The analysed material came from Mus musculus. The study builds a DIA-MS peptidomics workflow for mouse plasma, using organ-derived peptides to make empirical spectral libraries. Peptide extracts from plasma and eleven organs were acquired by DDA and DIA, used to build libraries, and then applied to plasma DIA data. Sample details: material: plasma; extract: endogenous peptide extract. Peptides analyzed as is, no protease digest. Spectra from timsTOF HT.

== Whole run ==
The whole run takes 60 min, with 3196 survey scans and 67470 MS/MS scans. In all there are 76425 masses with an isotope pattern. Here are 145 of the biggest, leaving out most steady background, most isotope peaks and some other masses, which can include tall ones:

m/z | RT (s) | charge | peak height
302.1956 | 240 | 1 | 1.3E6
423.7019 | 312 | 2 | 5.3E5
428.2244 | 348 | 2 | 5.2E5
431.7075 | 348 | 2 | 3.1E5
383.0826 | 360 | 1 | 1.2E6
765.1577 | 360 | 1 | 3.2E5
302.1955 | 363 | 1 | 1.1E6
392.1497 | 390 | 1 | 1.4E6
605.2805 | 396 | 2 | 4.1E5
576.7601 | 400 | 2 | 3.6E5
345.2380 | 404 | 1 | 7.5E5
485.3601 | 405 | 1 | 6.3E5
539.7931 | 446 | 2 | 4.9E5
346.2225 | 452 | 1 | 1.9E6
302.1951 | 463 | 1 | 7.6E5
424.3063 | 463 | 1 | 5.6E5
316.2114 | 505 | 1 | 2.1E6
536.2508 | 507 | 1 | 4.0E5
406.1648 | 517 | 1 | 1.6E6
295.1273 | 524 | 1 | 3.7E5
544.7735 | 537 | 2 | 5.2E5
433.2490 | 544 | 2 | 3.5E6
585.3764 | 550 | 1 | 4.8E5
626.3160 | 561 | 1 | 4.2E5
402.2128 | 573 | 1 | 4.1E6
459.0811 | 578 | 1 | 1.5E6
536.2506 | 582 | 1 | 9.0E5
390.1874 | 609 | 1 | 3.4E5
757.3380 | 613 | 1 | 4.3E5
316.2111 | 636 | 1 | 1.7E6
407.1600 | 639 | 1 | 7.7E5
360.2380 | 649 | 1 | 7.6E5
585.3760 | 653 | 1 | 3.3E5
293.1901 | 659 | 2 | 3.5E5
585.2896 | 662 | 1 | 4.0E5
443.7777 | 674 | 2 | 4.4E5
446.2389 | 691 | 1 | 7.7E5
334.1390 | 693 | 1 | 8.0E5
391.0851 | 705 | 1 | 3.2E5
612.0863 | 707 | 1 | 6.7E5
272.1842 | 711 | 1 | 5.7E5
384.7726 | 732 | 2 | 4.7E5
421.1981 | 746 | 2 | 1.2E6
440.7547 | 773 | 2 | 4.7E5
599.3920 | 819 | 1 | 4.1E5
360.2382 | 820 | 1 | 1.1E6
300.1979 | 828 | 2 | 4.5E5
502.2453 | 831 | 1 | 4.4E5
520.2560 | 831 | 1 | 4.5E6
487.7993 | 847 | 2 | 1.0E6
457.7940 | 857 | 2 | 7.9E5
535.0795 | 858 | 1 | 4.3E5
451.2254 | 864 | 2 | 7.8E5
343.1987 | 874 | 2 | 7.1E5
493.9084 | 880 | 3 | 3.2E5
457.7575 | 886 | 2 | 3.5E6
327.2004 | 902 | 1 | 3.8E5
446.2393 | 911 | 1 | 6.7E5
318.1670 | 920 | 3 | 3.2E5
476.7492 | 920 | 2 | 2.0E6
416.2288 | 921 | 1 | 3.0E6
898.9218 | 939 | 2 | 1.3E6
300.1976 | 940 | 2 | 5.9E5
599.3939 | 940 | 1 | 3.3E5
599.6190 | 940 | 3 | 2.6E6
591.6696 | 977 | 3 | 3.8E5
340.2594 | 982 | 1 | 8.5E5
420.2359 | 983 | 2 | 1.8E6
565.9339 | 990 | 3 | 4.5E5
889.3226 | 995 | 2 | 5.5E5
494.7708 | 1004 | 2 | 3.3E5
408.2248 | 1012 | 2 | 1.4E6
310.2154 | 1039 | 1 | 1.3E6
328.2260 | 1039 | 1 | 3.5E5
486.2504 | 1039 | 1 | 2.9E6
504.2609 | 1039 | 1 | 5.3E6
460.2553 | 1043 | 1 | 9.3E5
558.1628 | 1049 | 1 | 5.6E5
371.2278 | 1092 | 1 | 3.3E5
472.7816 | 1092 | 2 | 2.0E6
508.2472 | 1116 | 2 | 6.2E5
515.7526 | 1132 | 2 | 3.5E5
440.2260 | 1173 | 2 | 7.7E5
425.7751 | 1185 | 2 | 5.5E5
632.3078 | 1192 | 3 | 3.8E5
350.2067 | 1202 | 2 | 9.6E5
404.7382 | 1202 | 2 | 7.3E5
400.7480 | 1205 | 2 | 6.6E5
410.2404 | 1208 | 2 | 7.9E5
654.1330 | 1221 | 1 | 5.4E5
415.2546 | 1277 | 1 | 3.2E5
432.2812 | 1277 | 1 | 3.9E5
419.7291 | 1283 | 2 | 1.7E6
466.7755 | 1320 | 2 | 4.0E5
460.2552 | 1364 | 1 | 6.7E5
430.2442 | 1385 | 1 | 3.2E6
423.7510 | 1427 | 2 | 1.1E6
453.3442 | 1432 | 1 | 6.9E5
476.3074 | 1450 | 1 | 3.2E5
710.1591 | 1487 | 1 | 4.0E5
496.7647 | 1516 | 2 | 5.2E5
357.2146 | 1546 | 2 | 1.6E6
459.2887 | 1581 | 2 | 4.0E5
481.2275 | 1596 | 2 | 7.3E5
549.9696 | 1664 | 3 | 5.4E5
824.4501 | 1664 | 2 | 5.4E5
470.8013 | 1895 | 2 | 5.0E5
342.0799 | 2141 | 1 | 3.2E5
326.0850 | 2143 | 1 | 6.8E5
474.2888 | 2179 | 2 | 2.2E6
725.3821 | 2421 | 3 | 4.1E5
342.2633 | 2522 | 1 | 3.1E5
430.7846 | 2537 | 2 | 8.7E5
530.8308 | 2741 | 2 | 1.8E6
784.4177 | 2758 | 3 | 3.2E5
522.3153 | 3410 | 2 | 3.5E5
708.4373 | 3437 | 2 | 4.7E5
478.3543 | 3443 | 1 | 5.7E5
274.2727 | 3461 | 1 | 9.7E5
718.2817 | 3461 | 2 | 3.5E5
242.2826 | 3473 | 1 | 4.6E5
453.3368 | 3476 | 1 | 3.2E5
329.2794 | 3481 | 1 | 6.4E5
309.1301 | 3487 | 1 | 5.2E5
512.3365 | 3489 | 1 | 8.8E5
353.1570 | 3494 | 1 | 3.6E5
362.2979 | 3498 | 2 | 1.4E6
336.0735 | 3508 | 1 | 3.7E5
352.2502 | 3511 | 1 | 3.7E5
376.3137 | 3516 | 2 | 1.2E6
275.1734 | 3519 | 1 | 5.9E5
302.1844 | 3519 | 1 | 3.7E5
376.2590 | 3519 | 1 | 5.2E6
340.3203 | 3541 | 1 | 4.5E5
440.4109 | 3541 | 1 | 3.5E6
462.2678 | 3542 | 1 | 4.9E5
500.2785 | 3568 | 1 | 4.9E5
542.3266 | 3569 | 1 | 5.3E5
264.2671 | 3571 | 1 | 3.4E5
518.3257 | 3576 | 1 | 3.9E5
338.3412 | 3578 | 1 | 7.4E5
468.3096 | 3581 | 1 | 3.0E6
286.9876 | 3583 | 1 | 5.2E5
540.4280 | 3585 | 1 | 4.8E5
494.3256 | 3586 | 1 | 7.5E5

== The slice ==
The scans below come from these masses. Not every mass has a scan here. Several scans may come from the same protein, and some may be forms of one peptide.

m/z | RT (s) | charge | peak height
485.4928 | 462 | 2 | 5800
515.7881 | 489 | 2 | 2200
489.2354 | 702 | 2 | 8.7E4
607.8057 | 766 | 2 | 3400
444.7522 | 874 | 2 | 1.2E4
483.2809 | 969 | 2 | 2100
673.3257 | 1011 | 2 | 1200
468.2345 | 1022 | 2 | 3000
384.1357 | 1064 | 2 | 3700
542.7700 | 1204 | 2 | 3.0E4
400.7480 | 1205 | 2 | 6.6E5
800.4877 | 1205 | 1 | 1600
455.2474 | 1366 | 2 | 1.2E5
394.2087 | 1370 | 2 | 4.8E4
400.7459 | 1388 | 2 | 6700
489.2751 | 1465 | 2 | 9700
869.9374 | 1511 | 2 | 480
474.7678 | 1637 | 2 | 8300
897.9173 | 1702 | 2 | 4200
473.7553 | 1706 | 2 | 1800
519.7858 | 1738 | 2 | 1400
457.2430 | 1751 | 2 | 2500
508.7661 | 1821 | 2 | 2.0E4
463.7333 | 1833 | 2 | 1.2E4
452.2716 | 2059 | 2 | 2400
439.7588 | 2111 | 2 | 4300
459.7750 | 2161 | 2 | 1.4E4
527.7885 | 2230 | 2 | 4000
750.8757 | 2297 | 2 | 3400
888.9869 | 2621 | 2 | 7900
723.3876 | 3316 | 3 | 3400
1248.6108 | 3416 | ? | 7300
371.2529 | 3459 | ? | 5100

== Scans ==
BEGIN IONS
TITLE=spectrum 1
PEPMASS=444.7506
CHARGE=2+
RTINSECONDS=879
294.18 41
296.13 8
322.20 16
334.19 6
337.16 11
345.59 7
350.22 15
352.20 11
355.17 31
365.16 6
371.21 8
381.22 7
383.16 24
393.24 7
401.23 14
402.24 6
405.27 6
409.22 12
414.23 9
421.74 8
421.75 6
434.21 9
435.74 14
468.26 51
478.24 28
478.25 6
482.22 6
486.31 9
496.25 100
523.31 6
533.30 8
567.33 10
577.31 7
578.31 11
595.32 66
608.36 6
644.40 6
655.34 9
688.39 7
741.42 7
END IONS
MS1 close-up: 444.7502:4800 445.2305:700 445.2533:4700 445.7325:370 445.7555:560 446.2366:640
Best candidate: SGTHLVKF, probability 99%
From: Nucleolar pre-ribosomal-associated protein 1 (Urb1, Q571H0)
Ions assigned: 496.25 = b5, 595.32 = b6, 294.18 = y2, 355.17 = a4, 478.24 = b5-H2O, 383.16 = b4, 322.20 = y5^2, 350.22 = internal HLV, 401.23 = y7^2, 435.74 = precursor-H2O^2, 352.20 = internal THL, 296.13 = internal GTH, 393.24 = y3, 577.31 = b6-H2O, 365.16 = b4-H2O, 334.19 = internal THL-H2O

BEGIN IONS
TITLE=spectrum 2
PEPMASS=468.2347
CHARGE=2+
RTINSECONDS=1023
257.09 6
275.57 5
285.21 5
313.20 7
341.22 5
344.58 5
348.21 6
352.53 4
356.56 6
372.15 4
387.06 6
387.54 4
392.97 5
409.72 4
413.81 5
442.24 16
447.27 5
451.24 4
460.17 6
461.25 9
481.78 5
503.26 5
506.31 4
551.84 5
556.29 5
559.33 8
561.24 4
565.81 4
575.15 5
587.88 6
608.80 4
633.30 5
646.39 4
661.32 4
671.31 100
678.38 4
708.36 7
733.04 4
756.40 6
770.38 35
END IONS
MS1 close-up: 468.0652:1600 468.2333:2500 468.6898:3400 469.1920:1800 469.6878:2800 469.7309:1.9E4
Best candidate: RGVENDVF, probability 90%
From: Sucrase-isomaltase, intestinal (Mgam, A0A571BF69)
Ions assigned: 671.31 = b6, 770.38 = b7, 313.20 = b3, 285.21 = a3, 556.29 = b5

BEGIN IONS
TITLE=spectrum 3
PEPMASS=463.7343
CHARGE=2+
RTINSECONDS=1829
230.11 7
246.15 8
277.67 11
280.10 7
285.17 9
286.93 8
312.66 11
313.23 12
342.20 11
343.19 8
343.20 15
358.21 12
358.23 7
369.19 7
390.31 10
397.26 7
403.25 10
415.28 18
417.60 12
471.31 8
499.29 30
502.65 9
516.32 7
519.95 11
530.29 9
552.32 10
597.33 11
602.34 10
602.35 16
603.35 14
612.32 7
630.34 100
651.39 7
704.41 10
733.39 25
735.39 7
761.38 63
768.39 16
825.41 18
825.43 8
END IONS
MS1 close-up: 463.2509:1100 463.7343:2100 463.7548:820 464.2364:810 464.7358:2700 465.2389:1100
Best candidate: TGARIMMF, probability 99%
From: Protein transport protein Sec23A (Sec23a, Q01405)
Ions assigned: 630.34 = b6, 761.38 = b7, 499.29 = b5, 825.41 = y7, 768.39 = y6, 602.34 = a6, 230.11 = b3, 369.19 = b4-NH3, 612.32 = b6-H2O

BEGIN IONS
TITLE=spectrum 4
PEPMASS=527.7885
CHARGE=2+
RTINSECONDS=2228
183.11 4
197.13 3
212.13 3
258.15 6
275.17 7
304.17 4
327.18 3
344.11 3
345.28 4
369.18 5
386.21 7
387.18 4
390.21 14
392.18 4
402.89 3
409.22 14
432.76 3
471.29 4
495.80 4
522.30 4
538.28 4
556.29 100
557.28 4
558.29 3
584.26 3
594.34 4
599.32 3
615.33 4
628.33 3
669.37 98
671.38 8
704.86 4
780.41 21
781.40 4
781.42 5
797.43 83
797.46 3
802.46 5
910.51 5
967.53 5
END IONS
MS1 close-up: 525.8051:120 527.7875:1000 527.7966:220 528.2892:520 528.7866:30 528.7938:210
Best candidate: SGLQIFRSF, probability 99%
From: Peroxisomal targeting signal 2 receptor (Pex7, P97865)
Ions assigned: 556.29 = y4, 669.37 = y5, 797.43 = y6, 780.41 = y6-NH3, 390.21 = y6-H2O^2, 409.22 = y3, 386.21 = b4, 258.15 = b3, 910.51 = y7, 802.46 = b7, 967.53 = y8, 369.18 = b4-NH3, 538.28 = y4-H2O, 304.17 = internal FR, 628.33 = b6-H2O

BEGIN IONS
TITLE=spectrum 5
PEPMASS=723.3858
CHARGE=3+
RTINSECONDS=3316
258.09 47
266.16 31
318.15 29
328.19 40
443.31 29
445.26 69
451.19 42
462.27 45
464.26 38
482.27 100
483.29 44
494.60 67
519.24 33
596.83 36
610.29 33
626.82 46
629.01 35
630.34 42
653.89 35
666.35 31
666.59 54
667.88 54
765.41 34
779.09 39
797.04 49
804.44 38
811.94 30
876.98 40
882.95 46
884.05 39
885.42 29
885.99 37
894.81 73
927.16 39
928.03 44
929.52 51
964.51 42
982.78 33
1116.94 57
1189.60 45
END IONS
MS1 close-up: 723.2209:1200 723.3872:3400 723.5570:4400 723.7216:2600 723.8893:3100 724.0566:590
Best candidate: unidentified

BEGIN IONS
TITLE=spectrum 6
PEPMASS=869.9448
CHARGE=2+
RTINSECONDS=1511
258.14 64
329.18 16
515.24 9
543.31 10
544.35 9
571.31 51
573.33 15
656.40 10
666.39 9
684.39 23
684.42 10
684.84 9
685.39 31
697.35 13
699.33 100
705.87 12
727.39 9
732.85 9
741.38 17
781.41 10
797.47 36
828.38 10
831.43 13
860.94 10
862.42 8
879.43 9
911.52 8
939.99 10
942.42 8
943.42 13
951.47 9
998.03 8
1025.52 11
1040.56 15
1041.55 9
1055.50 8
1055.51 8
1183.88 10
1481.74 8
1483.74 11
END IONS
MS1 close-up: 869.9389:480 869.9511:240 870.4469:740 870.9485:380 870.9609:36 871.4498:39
Best candidate: IKDDVILNEPSADAPAA, probability 99%
From: Integral membrane protein 2B (Itm2b, O89051)
Ions assigned: 699.33 = y8, 258.14 = y3, 571.31 = b5, 797.47 = b7, 684.39 = b6, 741.38 = b14^2, 329.18 = y4, 1040.56 = b9, 697.35 = b13-NH3^2, 705.87 = b13^2, 828.38 = y9, 860.94 = precursor-H2O^2, 543.31 = a5, 515.24 = y6, 666.39 = b6-H2O, 1481.74 = b14, 1055.50 = y11, 942.42 = y10, 911.52 = b8

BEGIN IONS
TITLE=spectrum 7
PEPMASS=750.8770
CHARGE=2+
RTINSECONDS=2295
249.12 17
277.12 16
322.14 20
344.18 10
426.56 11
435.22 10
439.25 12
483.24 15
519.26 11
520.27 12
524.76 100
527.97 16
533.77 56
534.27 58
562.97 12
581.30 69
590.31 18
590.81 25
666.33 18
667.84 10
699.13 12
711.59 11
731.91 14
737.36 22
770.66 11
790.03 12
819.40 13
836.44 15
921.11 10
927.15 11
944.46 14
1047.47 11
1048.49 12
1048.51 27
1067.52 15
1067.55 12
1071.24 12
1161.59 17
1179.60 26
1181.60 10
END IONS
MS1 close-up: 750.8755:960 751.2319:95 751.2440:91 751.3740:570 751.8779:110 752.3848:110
Best candidate: FENKFAVETLICS, probability 99%
From: Integral membrane protein 2B (Itm2b, O89051)
Ions assigned: 524.76 = b9-H2O^2, 581.30 = b10-H2O^2, 534.27 = b9^2 iso1, 533.77 = b9^2, 1048.51 = b9-H2O, 1179.60 = b10, 590.81 = b10^2 iso1, 737.36 = b6, 322.14 = y3, 590.31 = b10^2, 666.33 = b5, 249.12 = a2, 1161.59 = b10-H2O, 277.12 = b2, 483.24 = b8^2, 836.44 = b7, 819.40 = b7-NH3, 519.26 = b4, 344.18 = internal ETL

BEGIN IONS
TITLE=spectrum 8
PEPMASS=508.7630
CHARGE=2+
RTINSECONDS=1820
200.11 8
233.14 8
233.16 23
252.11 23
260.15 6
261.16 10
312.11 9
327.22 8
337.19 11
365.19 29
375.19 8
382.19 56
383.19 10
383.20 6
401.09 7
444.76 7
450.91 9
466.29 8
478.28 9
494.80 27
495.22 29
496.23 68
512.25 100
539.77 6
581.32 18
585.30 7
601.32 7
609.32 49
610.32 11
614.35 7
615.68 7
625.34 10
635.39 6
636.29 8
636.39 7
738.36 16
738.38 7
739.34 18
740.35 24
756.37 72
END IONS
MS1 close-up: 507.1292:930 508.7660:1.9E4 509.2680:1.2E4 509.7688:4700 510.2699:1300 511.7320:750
Best candidate: FIMIHNLE, probability 99%
From: Cathepsin S (Ctss, O70370)
Ions assigned: 512.25 = y4, 756.37 = b6, 496.23 = internal MIHN, 382.19 = internal MIH, 365.19 = internal IHN, 495.22 = y4-NH3, 233.16 = a2, 739.34 = y6-NH3, 738.36 = y6-H2O, 625.34 = y5, 261.16 = b2, 478.28 = internal IHNL, 375.19 = y3, 738.38 = b6-H2O

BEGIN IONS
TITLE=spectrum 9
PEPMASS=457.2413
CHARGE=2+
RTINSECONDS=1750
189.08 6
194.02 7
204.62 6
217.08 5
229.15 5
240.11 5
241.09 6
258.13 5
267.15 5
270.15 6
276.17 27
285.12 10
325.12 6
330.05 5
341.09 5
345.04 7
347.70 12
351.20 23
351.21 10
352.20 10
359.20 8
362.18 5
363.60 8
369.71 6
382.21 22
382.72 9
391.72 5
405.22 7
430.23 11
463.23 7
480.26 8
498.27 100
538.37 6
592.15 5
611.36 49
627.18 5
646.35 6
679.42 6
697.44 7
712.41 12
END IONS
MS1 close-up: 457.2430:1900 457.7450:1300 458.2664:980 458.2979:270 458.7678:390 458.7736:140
Best candidate: GGSTLFKGF, probability 99%
From: Beta-centractin (Actr1b, Q8R5C5) (or a close relative)
Ions assigned: 498.27 = y4, 611.36 = y5, 276.17 = internal FK, 351.20 = y3, 347.70 = y6-H2O^2, 712.41 = y6, 285.12 = b4-H2O, 480.26 = y4-H2O

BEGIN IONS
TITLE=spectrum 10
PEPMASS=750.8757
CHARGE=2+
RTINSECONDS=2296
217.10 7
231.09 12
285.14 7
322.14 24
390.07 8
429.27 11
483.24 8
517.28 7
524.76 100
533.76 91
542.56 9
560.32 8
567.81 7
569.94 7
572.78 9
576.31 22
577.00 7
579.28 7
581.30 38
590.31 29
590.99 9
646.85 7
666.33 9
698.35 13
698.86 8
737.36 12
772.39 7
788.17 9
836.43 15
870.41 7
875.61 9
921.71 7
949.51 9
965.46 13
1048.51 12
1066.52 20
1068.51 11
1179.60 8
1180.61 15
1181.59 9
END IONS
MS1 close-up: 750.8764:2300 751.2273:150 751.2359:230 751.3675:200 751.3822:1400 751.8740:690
The same precursor as scan 7 and at about the same time. The peaks in common include that scan's b5, b6, b7, b8^2, b9^2, b10, b10^2 and y3.
Best candidate: FENKFAVETLICS, probability 99%
From: Integral membrane protein 2B (Itm2b, O89051)
Ions assigned: 524.76 = b9-H2O^2, 533.76 = b9^2, 581.30 = b10-H2O^2, 590.31 = b10^2, 322.14 = y3, 1066.52 = b9, 836.43 = b7, 698.35 = b12^2, 965.46 = b8, 1048.51 = b9-H2O, 737.36 = b6, 666.33 = b5, 1179.60 = b10, 483.24 = b8^2, 217.10 = internal IC, 646.85 = b11^2

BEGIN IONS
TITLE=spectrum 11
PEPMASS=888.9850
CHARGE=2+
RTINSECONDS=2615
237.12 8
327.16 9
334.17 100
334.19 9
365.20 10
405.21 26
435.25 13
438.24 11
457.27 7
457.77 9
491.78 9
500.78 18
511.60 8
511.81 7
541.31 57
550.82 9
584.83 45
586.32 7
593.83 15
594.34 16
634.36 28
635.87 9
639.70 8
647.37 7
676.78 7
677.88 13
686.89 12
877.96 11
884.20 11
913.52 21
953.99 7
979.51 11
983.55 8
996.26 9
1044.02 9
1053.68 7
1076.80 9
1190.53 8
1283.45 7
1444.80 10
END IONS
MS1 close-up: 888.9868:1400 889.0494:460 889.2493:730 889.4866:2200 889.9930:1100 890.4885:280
Best candidate: (ac)-AAPRPPPAISVSVSAPAF, probability 90%
From: Zyxin (Zyx, Q62523)
Ions assigned: 334.17 = y3, 541.31 = b11-H2O^2, 584.83 = b12-H2O^2, 634.36 = b13-H2O^2, 405.21 = y4, 913.52 = b9, 500.78 = b10^2, 594.34 = b12^2 iso1, 593.83 = b12^2, 677.88 = b14-H2O^2, 686.89 = b14^2, 438.24 = b4, 491.78 = b10-H2O^2, 237.12 = y2, 457.27 = b9^2

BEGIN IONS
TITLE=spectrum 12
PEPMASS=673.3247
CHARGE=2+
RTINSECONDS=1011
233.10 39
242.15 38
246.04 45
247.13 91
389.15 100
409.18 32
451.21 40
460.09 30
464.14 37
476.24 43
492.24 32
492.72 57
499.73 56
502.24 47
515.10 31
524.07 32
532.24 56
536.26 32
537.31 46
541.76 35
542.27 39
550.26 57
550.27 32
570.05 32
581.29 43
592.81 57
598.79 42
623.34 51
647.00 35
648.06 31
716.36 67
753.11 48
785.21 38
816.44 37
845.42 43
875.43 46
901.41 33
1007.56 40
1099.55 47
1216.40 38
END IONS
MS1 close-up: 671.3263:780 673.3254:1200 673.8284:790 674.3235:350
Best candidate: MEQLQRDPTLD, probability 95%
From: Cathepsin S (Ctss, O70370)
Ions assigned: 389.15 = b3, 247.13 = y2, 716.36 = y6, 550.26 = b9^2, 502.24 = b4, 598.79 = y10-H2O^2, 451.21 = b7^2, 233.10 = a2, 541.76 = b9-NH3^2, 901.41 = b7

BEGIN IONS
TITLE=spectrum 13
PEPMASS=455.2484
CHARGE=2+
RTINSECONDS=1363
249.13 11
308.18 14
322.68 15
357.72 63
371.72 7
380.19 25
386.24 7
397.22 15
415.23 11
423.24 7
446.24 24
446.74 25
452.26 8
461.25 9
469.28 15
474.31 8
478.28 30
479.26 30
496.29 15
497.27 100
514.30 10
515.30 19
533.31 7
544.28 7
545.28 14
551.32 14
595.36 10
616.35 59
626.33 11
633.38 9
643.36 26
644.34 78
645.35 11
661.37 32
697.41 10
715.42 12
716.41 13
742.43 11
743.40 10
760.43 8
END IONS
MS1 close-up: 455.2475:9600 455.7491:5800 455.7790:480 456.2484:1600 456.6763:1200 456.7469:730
Best candidate: QGTKVFVM, probability 98%
From: Proteasome activator complex subunit 3 (Psme3, P61290)
Ions assigned: 497.27 = b5-NH3, 644.34 = b6-NH3, 661.37 = b6, 643.36 = b6-H2O, 446.74 = precursor-H2O^2 iso1, 446.24 = precursor-H2O^2, 496.29 = b5-H2O, 397.22 = b4-H2O, 249.13 = y2, 415.23 = b4, 742.43 = b7-H2O, 514.30 = b5, 633.38 = a6, 474.31 = internal KVFV, 760.43 = b7, 371.72 = b7-H2O^2, 386.24 = internal GTKV

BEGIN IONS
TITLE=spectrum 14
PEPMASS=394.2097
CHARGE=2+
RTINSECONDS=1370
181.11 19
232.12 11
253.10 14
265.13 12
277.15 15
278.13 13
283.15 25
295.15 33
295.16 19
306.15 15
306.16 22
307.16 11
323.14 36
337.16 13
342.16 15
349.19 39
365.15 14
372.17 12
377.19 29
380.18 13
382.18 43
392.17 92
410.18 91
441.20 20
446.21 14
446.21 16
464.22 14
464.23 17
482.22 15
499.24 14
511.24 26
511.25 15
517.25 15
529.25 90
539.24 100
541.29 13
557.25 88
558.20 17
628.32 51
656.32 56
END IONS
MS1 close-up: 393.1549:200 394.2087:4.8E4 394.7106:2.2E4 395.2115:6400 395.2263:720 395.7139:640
Best candidate: GGAHSFVL, probability 70%
From: Probable E3 ubiquitin-protein ligase HERC4 (Herc4, Q6PAV2), if the peptide is right
Ions assigned: 539.24 = b6-H2O, 392.17 = b5-H2O, 410.18 = b5, 529.25 = a6, 557.25 = b6, 656.32 = b7, 628.32 = a7, 382.18 = a5, 323.14 = b4, 295.15 = a4

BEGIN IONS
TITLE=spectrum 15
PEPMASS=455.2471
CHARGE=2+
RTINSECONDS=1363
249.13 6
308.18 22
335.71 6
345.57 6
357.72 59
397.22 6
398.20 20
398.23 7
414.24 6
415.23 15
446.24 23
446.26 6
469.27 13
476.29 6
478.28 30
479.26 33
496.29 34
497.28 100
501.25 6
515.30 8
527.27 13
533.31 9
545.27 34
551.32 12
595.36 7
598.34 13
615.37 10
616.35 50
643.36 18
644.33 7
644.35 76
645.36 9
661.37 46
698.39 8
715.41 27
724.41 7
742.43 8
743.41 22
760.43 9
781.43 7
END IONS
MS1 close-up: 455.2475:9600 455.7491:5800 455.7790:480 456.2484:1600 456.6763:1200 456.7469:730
Same precursor as scan 13 and at about the same time. Shared peaks include scan 13's b4, b6, b7 and y2.
Best candidate: QGTKVFVM, probability 99%
From: Proteasome activator complex subunit 3 (Psme3, P61290)
Ions assigned: 497.28 = b5-NH3, 644.35 = b6-NH3, 661.37 = b6, 496.29 = b5-H2O, 446.24 = precursor-H2O^2, 743.41 = b7-NH3, 398.20 = b4-NH3, 643.36 = b6-H2O, 415.23 = b4, 760.43 = b7, 742.43 = b7-H2O, 724.41 = y6, 781.43 = y7, 249.13 = y2, 397.22 = b4-H2O

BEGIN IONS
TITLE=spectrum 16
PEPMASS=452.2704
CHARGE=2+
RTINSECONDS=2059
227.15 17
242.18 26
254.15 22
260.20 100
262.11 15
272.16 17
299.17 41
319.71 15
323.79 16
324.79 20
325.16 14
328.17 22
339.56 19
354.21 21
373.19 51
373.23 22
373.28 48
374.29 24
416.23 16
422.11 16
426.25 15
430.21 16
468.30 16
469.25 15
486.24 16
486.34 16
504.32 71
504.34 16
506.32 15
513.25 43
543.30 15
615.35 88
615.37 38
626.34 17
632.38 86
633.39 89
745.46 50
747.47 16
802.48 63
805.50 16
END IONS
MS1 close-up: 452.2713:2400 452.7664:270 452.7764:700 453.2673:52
Best candidate: TGLQMLKL, probability 99%
From: Carboxypeptidase N subunit 2 (Cpn2, Q9DBB9)
Ions assigned: 260.20 = y2, 615.35 = y5-NH3, 632.38 = y5, 504.32 = y4, 802.48 = y7, 373.19 = internal LQM, 745.46 = y6, 373.28 = y3, 513.25 = b5-H2O, 299.17 = internal GLQ, 254.15 = b3-H2O, 373.23 = y6^2, 272.16 = b3, 626.34 = b6-H2O, 430.21 = internal GLQM

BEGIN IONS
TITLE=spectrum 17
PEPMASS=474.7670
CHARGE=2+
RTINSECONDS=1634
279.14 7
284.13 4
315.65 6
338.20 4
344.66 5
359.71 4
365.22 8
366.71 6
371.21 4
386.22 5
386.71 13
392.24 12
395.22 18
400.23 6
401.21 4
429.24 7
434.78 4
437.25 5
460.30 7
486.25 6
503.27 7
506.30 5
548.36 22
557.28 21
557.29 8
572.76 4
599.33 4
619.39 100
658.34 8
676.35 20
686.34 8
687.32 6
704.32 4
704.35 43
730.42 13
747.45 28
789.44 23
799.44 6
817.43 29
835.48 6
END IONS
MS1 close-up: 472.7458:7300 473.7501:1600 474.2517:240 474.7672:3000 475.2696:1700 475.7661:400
Best candidate: GGSQARFLL, probability 99%
From: Protein transport protein Sec23A (Sec23a, Q01405) (or a close relative)
Ions assigned: 619.39 = y5, 704.35 = b7, 817.43 = b8, 747.45 = y6, 789.44 = a8, 548.36 = y4, 557.28 = b6, 676.35 = a7, 730.42 = y6-NH3, 686.34 = b7-H2O, 503.27 = internal QARF, 279.14 = b6^2, 687.32 = b7-NH3, 437.25 = y8-H2O^2

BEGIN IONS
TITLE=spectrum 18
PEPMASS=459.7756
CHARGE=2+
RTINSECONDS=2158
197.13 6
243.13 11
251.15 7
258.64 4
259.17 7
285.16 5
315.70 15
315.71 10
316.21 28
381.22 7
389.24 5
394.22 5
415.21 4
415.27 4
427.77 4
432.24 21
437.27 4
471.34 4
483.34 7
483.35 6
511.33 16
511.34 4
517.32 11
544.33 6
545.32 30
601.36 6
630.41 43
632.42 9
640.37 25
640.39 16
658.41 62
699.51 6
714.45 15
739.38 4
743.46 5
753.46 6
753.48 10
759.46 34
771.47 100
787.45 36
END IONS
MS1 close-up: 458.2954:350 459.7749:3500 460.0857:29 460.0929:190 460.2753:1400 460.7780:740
Best candidate: FGARLLEL, probability 99%
From: Large proline-rich protein BAG6 (Bag6, Q9Z1R2)
Ions assigned: 771.47 = y7, 658.41 = b6, 630.41 = a6, 787.45 = b7, 545.32 = b5, 432.24 = b4, 640.39 = b6-H2O, 714.45 = y6, 243.13 = y2-H2O, 517.32 = a5, 753.46 = y7-H2O, 394.22 = b7^2, 415.21 = b4-NH3

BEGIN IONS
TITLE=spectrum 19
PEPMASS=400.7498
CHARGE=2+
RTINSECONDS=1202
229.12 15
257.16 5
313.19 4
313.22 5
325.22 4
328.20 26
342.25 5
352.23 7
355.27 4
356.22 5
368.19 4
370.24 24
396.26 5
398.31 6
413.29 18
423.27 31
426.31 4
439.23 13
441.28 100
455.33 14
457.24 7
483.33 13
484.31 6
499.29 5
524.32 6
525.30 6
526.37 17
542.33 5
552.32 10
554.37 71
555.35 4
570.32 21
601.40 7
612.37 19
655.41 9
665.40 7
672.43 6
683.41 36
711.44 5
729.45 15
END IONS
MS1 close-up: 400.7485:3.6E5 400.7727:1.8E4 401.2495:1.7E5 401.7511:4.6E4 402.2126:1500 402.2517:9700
Best candidate: AGAKIIEV, probability 99%
From: Protein transport protein Sec61 subunit alpha isoform 2 (Sec61a2, Q9JLR1) (or a close relative)
Ions assigned: 441.28 = b5, 554.37 = b6, 683.41 = b7, 423.27 = b5-H2O, 328.20 = b4, 370.24 = internal GAKI, 413.29 = a5, 526.37 = a6, 229.12 = y2-H2O, 729.45 = y7, 655.41 = a7, 665.40 = b7-H2O, 601.40 = y5, 484.31 = internal KIIE, 672.43 = y6, 257.16 = internal GAK, 711.44 = y7-H2O, 356.22 = internal IIE, 313.22 = internal AKI, 426.31 = internal AKII, 355.27 = internal KII

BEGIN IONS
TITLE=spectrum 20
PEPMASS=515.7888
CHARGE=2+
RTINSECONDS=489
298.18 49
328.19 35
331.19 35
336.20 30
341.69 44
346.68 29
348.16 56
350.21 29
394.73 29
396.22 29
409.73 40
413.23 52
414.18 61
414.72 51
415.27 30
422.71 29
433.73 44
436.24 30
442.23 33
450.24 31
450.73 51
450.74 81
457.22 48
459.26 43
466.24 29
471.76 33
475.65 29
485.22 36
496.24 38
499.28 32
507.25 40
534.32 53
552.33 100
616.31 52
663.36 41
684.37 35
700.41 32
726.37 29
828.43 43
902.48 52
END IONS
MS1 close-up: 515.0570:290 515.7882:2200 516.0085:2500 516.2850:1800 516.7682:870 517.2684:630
Best candidate: KGTKHFEAL, probability 99%
From: Protein transport protein Sec23A (Sec23a, Q01405)
Ions assigned: 552.33 = b5, 414.18 = internal HFE, 348.16 = internal FEA, 534.32 = b5-H2O, 902.48 = y8, 413.23 = internal KHF, 616.31 = y5, 414.72 = b7^2, 341.69 = b6-NH3^2, 828.43 = b7, 485.22 = internal HFEA, 450.24 = b8^2, 415.27 = b4

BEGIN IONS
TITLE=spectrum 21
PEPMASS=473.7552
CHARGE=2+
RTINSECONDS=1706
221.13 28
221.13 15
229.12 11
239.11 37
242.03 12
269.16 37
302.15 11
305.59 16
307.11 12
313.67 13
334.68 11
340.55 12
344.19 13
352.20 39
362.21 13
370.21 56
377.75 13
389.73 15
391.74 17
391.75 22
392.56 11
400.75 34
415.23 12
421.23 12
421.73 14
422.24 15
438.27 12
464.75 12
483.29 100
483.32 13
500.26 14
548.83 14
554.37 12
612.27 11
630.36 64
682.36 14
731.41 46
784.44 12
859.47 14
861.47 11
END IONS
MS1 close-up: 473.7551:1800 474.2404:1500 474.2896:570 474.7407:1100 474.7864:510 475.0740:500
Best candidate: SGATFITHL, probability 99%
From: N-acetylglucosamine-6-phosphate deacetylase (Amdhd2, Q8JZV7)
Ions assigned: 483.29 = y4, 630.36 = y5, 370.21 = y3, 731.41 = y6, 352.20 = y3-H2O, 269.16 = y2, 239.11 = internal TH, 859.47 = y8, 344.19 = internal TFI-H2O, 362.21 = internal TFI, 464.75 = precursor-H2O^2, 421.23 = y8-H2O^2

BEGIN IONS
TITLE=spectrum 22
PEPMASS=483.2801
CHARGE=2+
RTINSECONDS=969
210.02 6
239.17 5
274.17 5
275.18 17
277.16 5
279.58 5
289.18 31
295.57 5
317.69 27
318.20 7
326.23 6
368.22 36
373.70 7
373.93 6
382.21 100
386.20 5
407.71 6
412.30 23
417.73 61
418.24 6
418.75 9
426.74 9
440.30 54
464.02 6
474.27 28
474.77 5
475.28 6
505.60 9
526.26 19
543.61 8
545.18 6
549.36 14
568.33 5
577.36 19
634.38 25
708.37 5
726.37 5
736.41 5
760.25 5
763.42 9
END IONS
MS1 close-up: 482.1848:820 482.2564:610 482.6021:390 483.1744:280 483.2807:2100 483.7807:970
Best candidate: RGLLHGEAL, probability 98%
From: Caskin-2 (Caskin2, Q8VHK1)
Ions assigned: 382.21 = b7^2, 417.73 = b8^2, 440.30 = b4, 289.18 = b5^2, 474.27 = precursor-H2O^2, 317.69 = b6^2, 634.38 = b6, 412.30 = a4, 526.26 = y5, 577.36 = b5, 549.36 = a5, 763.42 = b7, 373.70 = b7-NH3^2, 474.77 = precursor-NH3^2

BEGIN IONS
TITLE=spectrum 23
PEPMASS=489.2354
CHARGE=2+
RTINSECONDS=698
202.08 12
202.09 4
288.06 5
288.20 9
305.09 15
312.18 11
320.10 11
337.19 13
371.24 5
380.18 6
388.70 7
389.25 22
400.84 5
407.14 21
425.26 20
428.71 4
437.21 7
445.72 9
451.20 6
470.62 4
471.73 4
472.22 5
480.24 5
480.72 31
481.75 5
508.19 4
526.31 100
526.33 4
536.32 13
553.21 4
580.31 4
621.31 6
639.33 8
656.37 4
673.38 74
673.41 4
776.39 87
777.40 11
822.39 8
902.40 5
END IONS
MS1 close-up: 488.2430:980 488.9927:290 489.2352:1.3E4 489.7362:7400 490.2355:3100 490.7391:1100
Best candidate: SNCFTIRH, probability 99%
From: Integral membrane protein 2B (Itm2b, O89051)
Ions assigned: 526.31 = y4, 776.39 = y6, 673.38 = y5, 480.72 = precursor-NH3^2, 425.26 = y3, 305.09 = b3, 337.19 = y5^2, 202.08 = b2, 312.18 = y2, 445.72 = y7^2, 822.39 = b7, 437.21 = y7-NH3^2, 388.70 = y6^2, 380.18 = y6-NH3^2, 288.06 = b3-NH3, 480.24 = precursor-H2O^2, 371.24 = internal TIR, 553.21 = b5

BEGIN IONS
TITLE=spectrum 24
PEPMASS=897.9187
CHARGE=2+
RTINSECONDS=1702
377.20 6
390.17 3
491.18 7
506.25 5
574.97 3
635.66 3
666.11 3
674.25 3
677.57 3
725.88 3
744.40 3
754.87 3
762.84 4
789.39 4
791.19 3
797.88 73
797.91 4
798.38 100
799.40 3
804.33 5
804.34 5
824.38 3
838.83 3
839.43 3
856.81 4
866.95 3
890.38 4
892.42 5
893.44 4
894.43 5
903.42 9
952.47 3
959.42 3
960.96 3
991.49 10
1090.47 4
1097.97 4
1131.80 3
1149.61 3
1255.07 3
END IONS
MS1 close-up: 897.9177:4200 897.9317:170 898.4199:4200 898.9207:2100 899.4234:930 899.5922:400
Best candidate: AEPYDDIVGETVEKTE, probability 90%
From: Microtubule-associated protein 4 (Map4, P27546)
Ions assigned: 798.38 = y14^2 iso1, 797.88 = y14^2, 991.49 = y9, 903.42 = b8, 491.18 = internal PYDD, 377.20 = y3, 804.34 = b7, 892.42 = y8, 506.25 = y4, 824.38 = b15^2, 390.17 = internal EPY

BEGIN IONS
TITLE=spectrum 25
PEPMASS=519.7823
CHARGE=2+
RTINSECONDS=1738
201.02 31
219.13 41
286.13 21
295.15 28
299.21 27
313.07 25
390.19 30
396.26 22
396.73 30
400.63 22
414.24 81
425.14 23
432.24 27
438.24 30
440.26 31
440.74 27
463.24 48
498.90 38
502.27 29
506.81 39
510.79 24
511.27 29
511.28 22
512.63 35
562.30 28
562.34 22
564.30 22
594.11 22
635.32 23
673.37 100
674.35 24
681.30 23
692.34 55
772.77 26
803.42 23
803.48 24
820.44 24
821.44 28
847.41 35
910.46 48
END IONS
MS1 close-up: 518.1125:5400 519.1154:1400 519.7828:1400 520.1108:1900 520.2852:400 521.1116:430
Best candidate: KGIDMKFSI, probability 50% / KGMLTAAFSL, probability 5%
More than one sequence is compatible with the scan.
From: Thymocyte nuclear protein 1 (Thyn1, Q91YJ3), if the peptide is right
Ions assigned for the leading candidate: 673.37 = b6, 414.24 = b4, 910.46 = y8, 219.13 = y2, 511.27 = precursor-NH3^2, 299.21 = b3, 510.79 = precursor-H2O^2, 820.44 = b7, 803.42 = b7-NH3

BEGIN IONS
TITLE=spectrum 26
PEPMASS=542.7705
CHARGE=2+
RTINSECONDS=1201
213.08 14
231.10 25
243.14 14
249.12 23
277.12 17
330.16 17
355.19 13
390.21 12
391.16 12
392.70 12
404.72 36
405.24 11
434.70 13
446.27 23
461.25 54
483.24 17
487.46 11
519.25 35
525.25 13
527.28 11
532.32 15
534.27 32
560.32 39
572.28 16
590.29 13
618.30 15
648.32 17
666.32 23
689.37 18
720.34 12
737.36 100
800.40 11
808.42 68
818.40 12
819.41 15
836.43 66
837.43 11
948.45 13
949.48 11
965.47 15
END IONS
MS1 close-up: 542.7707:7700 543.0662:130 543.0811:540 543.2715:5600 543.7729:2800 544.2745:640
Against scan 10, the neutral mass is about 416.21 Da lighter. Recurring here: that scan's b5, b6, b7, b8 and b8^2.
Best candidate: FENKFAVET, probability 99%
From: Integral membrane protein 2B (Itm2b, O89051)
Ions assigned: 737.36 = b6, 808.42 = y7, 836.43 = b7, 461.25 = internal NKFA, 404.72 = y7^2, 519.25 = b4, 231.10 = y2-H2O, 249.12 = a2, 446.27 = internal KFAV, 666.32 = b5, 330.16 = y3-H2O, 648.32 = b5-H2O, 277.12 = b2, 483.24 = b8^2, 965.47 = b8, 819.41 = b7-NH3, 243.14 = internal NK, 948.45 = b8-NH3, 390.21 = internal NKF, 391.16 = b3, 818.40 = b7-H2O, 720.34 = b6-NH3

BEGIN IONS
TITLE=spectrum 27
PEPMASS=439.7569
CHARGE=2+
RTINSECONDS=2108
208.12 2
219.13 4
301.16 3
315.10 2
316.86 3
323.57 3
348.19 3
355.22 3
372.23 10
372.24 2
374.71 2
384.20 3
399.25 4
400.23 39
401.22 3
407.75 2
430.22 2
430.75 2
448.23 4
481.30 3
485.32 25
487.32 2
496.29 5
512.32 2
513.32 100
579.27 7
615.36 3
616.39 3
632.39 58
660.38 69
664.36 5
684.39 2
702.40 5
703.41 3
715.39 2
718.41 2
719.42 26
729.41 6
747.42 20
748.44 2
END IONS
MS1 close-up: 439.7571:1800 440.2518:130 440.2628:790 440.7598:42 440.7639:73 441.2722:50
Best candidate: RGSVLFSL, probability 98%
From: Synaptotagmin-like protein 1 (Sytl1, Q99N80)
Ions assigned: 513.32 = b5, 660.38 = b6, 632.39 = a6, 400.23 = b4, 719.42 = a7, 485.32 = a5, 747.42 = b7, 372.23 = a4, 729.41 = b7-H2O, 496.29 = b5-NH3, 219.13 = y2, 301.16 = b3, 348.19 = y3-H2O, 430.75 = precursor-H2O^2

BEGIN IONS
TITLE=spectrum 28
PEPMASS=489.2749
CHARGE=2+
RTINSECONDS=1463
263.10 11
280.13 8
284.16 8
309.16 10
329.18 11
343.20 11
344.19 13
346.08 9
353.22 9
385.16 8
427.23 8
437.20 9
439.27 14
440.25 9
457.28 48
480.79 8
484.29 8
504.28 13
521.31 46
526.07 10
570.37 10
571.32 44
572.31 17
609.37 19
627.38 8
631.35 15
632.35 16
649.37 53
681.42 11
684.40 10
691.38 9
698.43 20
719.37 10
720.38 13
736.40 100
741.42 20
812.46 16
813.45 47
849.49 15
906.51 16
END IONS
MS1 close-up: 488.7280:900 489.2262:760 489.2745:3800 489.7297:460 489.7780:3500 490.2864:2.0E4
Best candidate: AGLSQKLNF, probability 99%
From: Mediator of RNA polymerase II transcription subunit 10 (Med10, Q9CXU0)
Ions assigned: 736.40 = y6, 649.37 = y5, 457.28 = internal LSQK, 521.31 = y4, 698.43 = b7, 812.46 = b8, 906.51 = y8, 632.35 = y5-NH3, 849.49 = y7, 504.28 = y4-NH3, 344.19 = internal SQK, 329.18 = b4, 263.10 = y2-NH3, 719.37 = y6-NH3, 280.13 = y2, 484.29 = internal QKLN

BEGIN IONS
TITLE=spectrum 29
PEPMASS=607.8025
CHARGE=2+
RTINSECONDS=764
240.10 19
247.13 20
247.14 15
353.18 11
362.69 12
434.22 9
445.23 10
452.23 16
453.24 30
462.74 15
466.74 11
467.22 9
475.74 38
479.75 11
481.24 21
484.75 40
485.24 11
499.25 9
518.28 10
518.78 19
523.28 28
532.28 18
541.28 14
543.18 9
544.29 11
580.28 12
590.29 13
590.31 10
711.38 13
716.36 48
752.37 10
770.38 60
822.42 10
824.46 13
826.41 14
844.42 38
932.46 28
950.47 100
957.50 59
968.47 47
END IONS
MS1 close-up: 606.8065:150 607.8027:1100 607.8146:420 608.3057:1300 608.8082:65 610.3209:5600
Relative to scan 12, the neutral mass is about 131.04 Da lighter. Recurring here: scan 12's y2 and y6. Moved by the same mass, divided by the ion's charge: scan 12's b7 to 770.38 (b6 here), b9^2 to 484.75 (b8^2 here).
Best candidate: EQLQRDPTLD, probability 98%
From: Cathepsin S (Ctss, O70370)
Ions assigned: 950.47 = b8-H2O, 770.38 = b6, 957.50 = y8, 716.36 = y6, 968.47 = b8, 484.75 = b8^2, 844.42 = y7, 475.74 = b8-H2O^2, 481.24 = b4-H2O, 247.13 = y2, 240.10 = b2-H2O, 532.28 = b9-H2O^2, 826.41 = y7-H2O, 541.28 = b9^2, 353.18 = b3-H2O, 752.37 = b6-H2O, 445.23 = y4, 434.22 = b7^2, 499.25 = b4

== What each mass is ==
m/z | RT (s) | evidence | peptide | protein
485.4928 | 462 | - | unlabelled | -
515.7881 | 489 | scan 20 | KGTKHFEAL | Sec23a
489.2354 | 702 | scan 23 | SNCFTIRH | Itm2b
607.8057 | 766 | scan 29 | EQLQRDPTLD | Ctss
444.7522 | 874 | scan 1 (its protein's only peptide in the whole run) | SGTHLVKF | Urb1 (rests on one peptide)
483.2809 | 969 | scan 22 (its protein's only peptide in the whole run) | RGLLHGEAL | Caskin2 (rests on one peptide)
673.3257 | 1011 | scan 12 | MEQLQRDPTLD | Ctss
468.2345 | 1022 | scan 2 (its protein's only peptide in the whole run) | RGVENDVF | Mgam (rests on one peptide)
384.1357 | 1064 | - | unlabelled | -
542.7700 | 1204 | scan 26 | FENKFAVET | Itm2b
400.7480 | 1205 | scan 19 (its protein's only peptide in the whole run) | AGAKIIEV | Sec61a2 (or a close relative) (rests on one peptide)
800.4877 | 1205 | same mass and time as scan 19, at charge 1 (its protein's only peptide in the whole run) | AGAKIIEV | Sec61a2 (or a close relative) (rests on one peptide)
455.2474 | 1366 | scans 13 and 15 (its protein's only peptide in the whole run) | QGTKVFVM | Psme3 (rests on one peptide)
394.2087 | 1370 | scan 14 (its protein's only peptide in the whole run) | GGAHSFVL (uncertain) | Herc4, if the peptide is right (rests on one peptide)
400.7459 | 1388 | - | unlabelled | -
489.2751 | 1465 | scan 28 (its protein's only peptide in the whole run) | AGLSQKLNF | Med10 (rests on one peptide)
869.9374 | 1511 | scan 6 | IKDDVILNEPSADAPAA | Itm2b
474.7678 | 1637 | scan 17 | GGSQARFLL | Sec23a (or a close relative)
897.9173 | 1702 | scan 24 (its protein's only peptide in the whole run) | AEPYDDIVGETVEKTE | Map4 (rests on one peptide)
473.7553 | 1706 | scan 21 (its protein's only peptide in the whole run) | SGATFITHL | Amdhd2 (rests on one peptide)
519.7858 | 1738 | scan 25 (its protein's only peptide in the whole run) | KGIDMKFSI (uncertain) | Thyn1, if the peptide is right (rests on one peptide)
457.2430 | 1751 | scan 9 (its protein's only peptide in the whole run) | GGSTLFKGF | Actr1b (or a close relative) (rests on one peptide)
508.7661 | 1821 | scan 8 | FIMIHNLE | Ctss
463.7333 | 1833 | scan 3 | TGARIMMF | Sec23a
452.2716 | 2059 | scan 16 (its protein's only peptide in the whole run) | TGLQMLKL | Cpn2 (rests on one peptide)
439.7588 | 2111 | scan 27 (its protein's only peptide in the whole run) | RGSVLFSL | Sytl1 (rests on one peptide)
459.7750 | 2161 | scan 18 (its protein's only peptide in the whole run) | FGARLLEL | Bag6 (rests on one peptide)
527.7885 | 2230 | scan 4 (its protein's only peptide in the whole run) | SGLQIFRSF | Pex7 (rests on one peptide)
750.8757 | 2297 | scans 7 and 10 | FENKFAVETLICS | Itm2b
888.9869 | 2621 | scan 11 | (ac)-AAPRPPPAISVSVSAPAF | Zyx
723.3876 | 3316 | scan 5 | unlabelled | -
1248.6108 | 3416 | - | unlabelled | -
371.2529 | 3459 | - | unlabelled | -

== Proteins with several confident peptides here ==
- Scans 3, 17 and 20: 3 peptides of Protein transport protein Sec23A (Sec23a, Q01405). These scans cover residues 282-289, 326-334 and 711-719 of its 765 residues. 1 of the peptides could also come from a close relative.
- Scans 6, 7, 10, 23 and 26: 4 peptides of Integral membrane protein 2B (Itm2b, O89051). These scans cover residues 94-110 and 246-266 of its 266 residues.
- Scans 8, 12 and 29: 3 peptides of Cathepsin S (Ctss, O70370). These scans cover residues 23-33 and 66-73 of its 340 residues.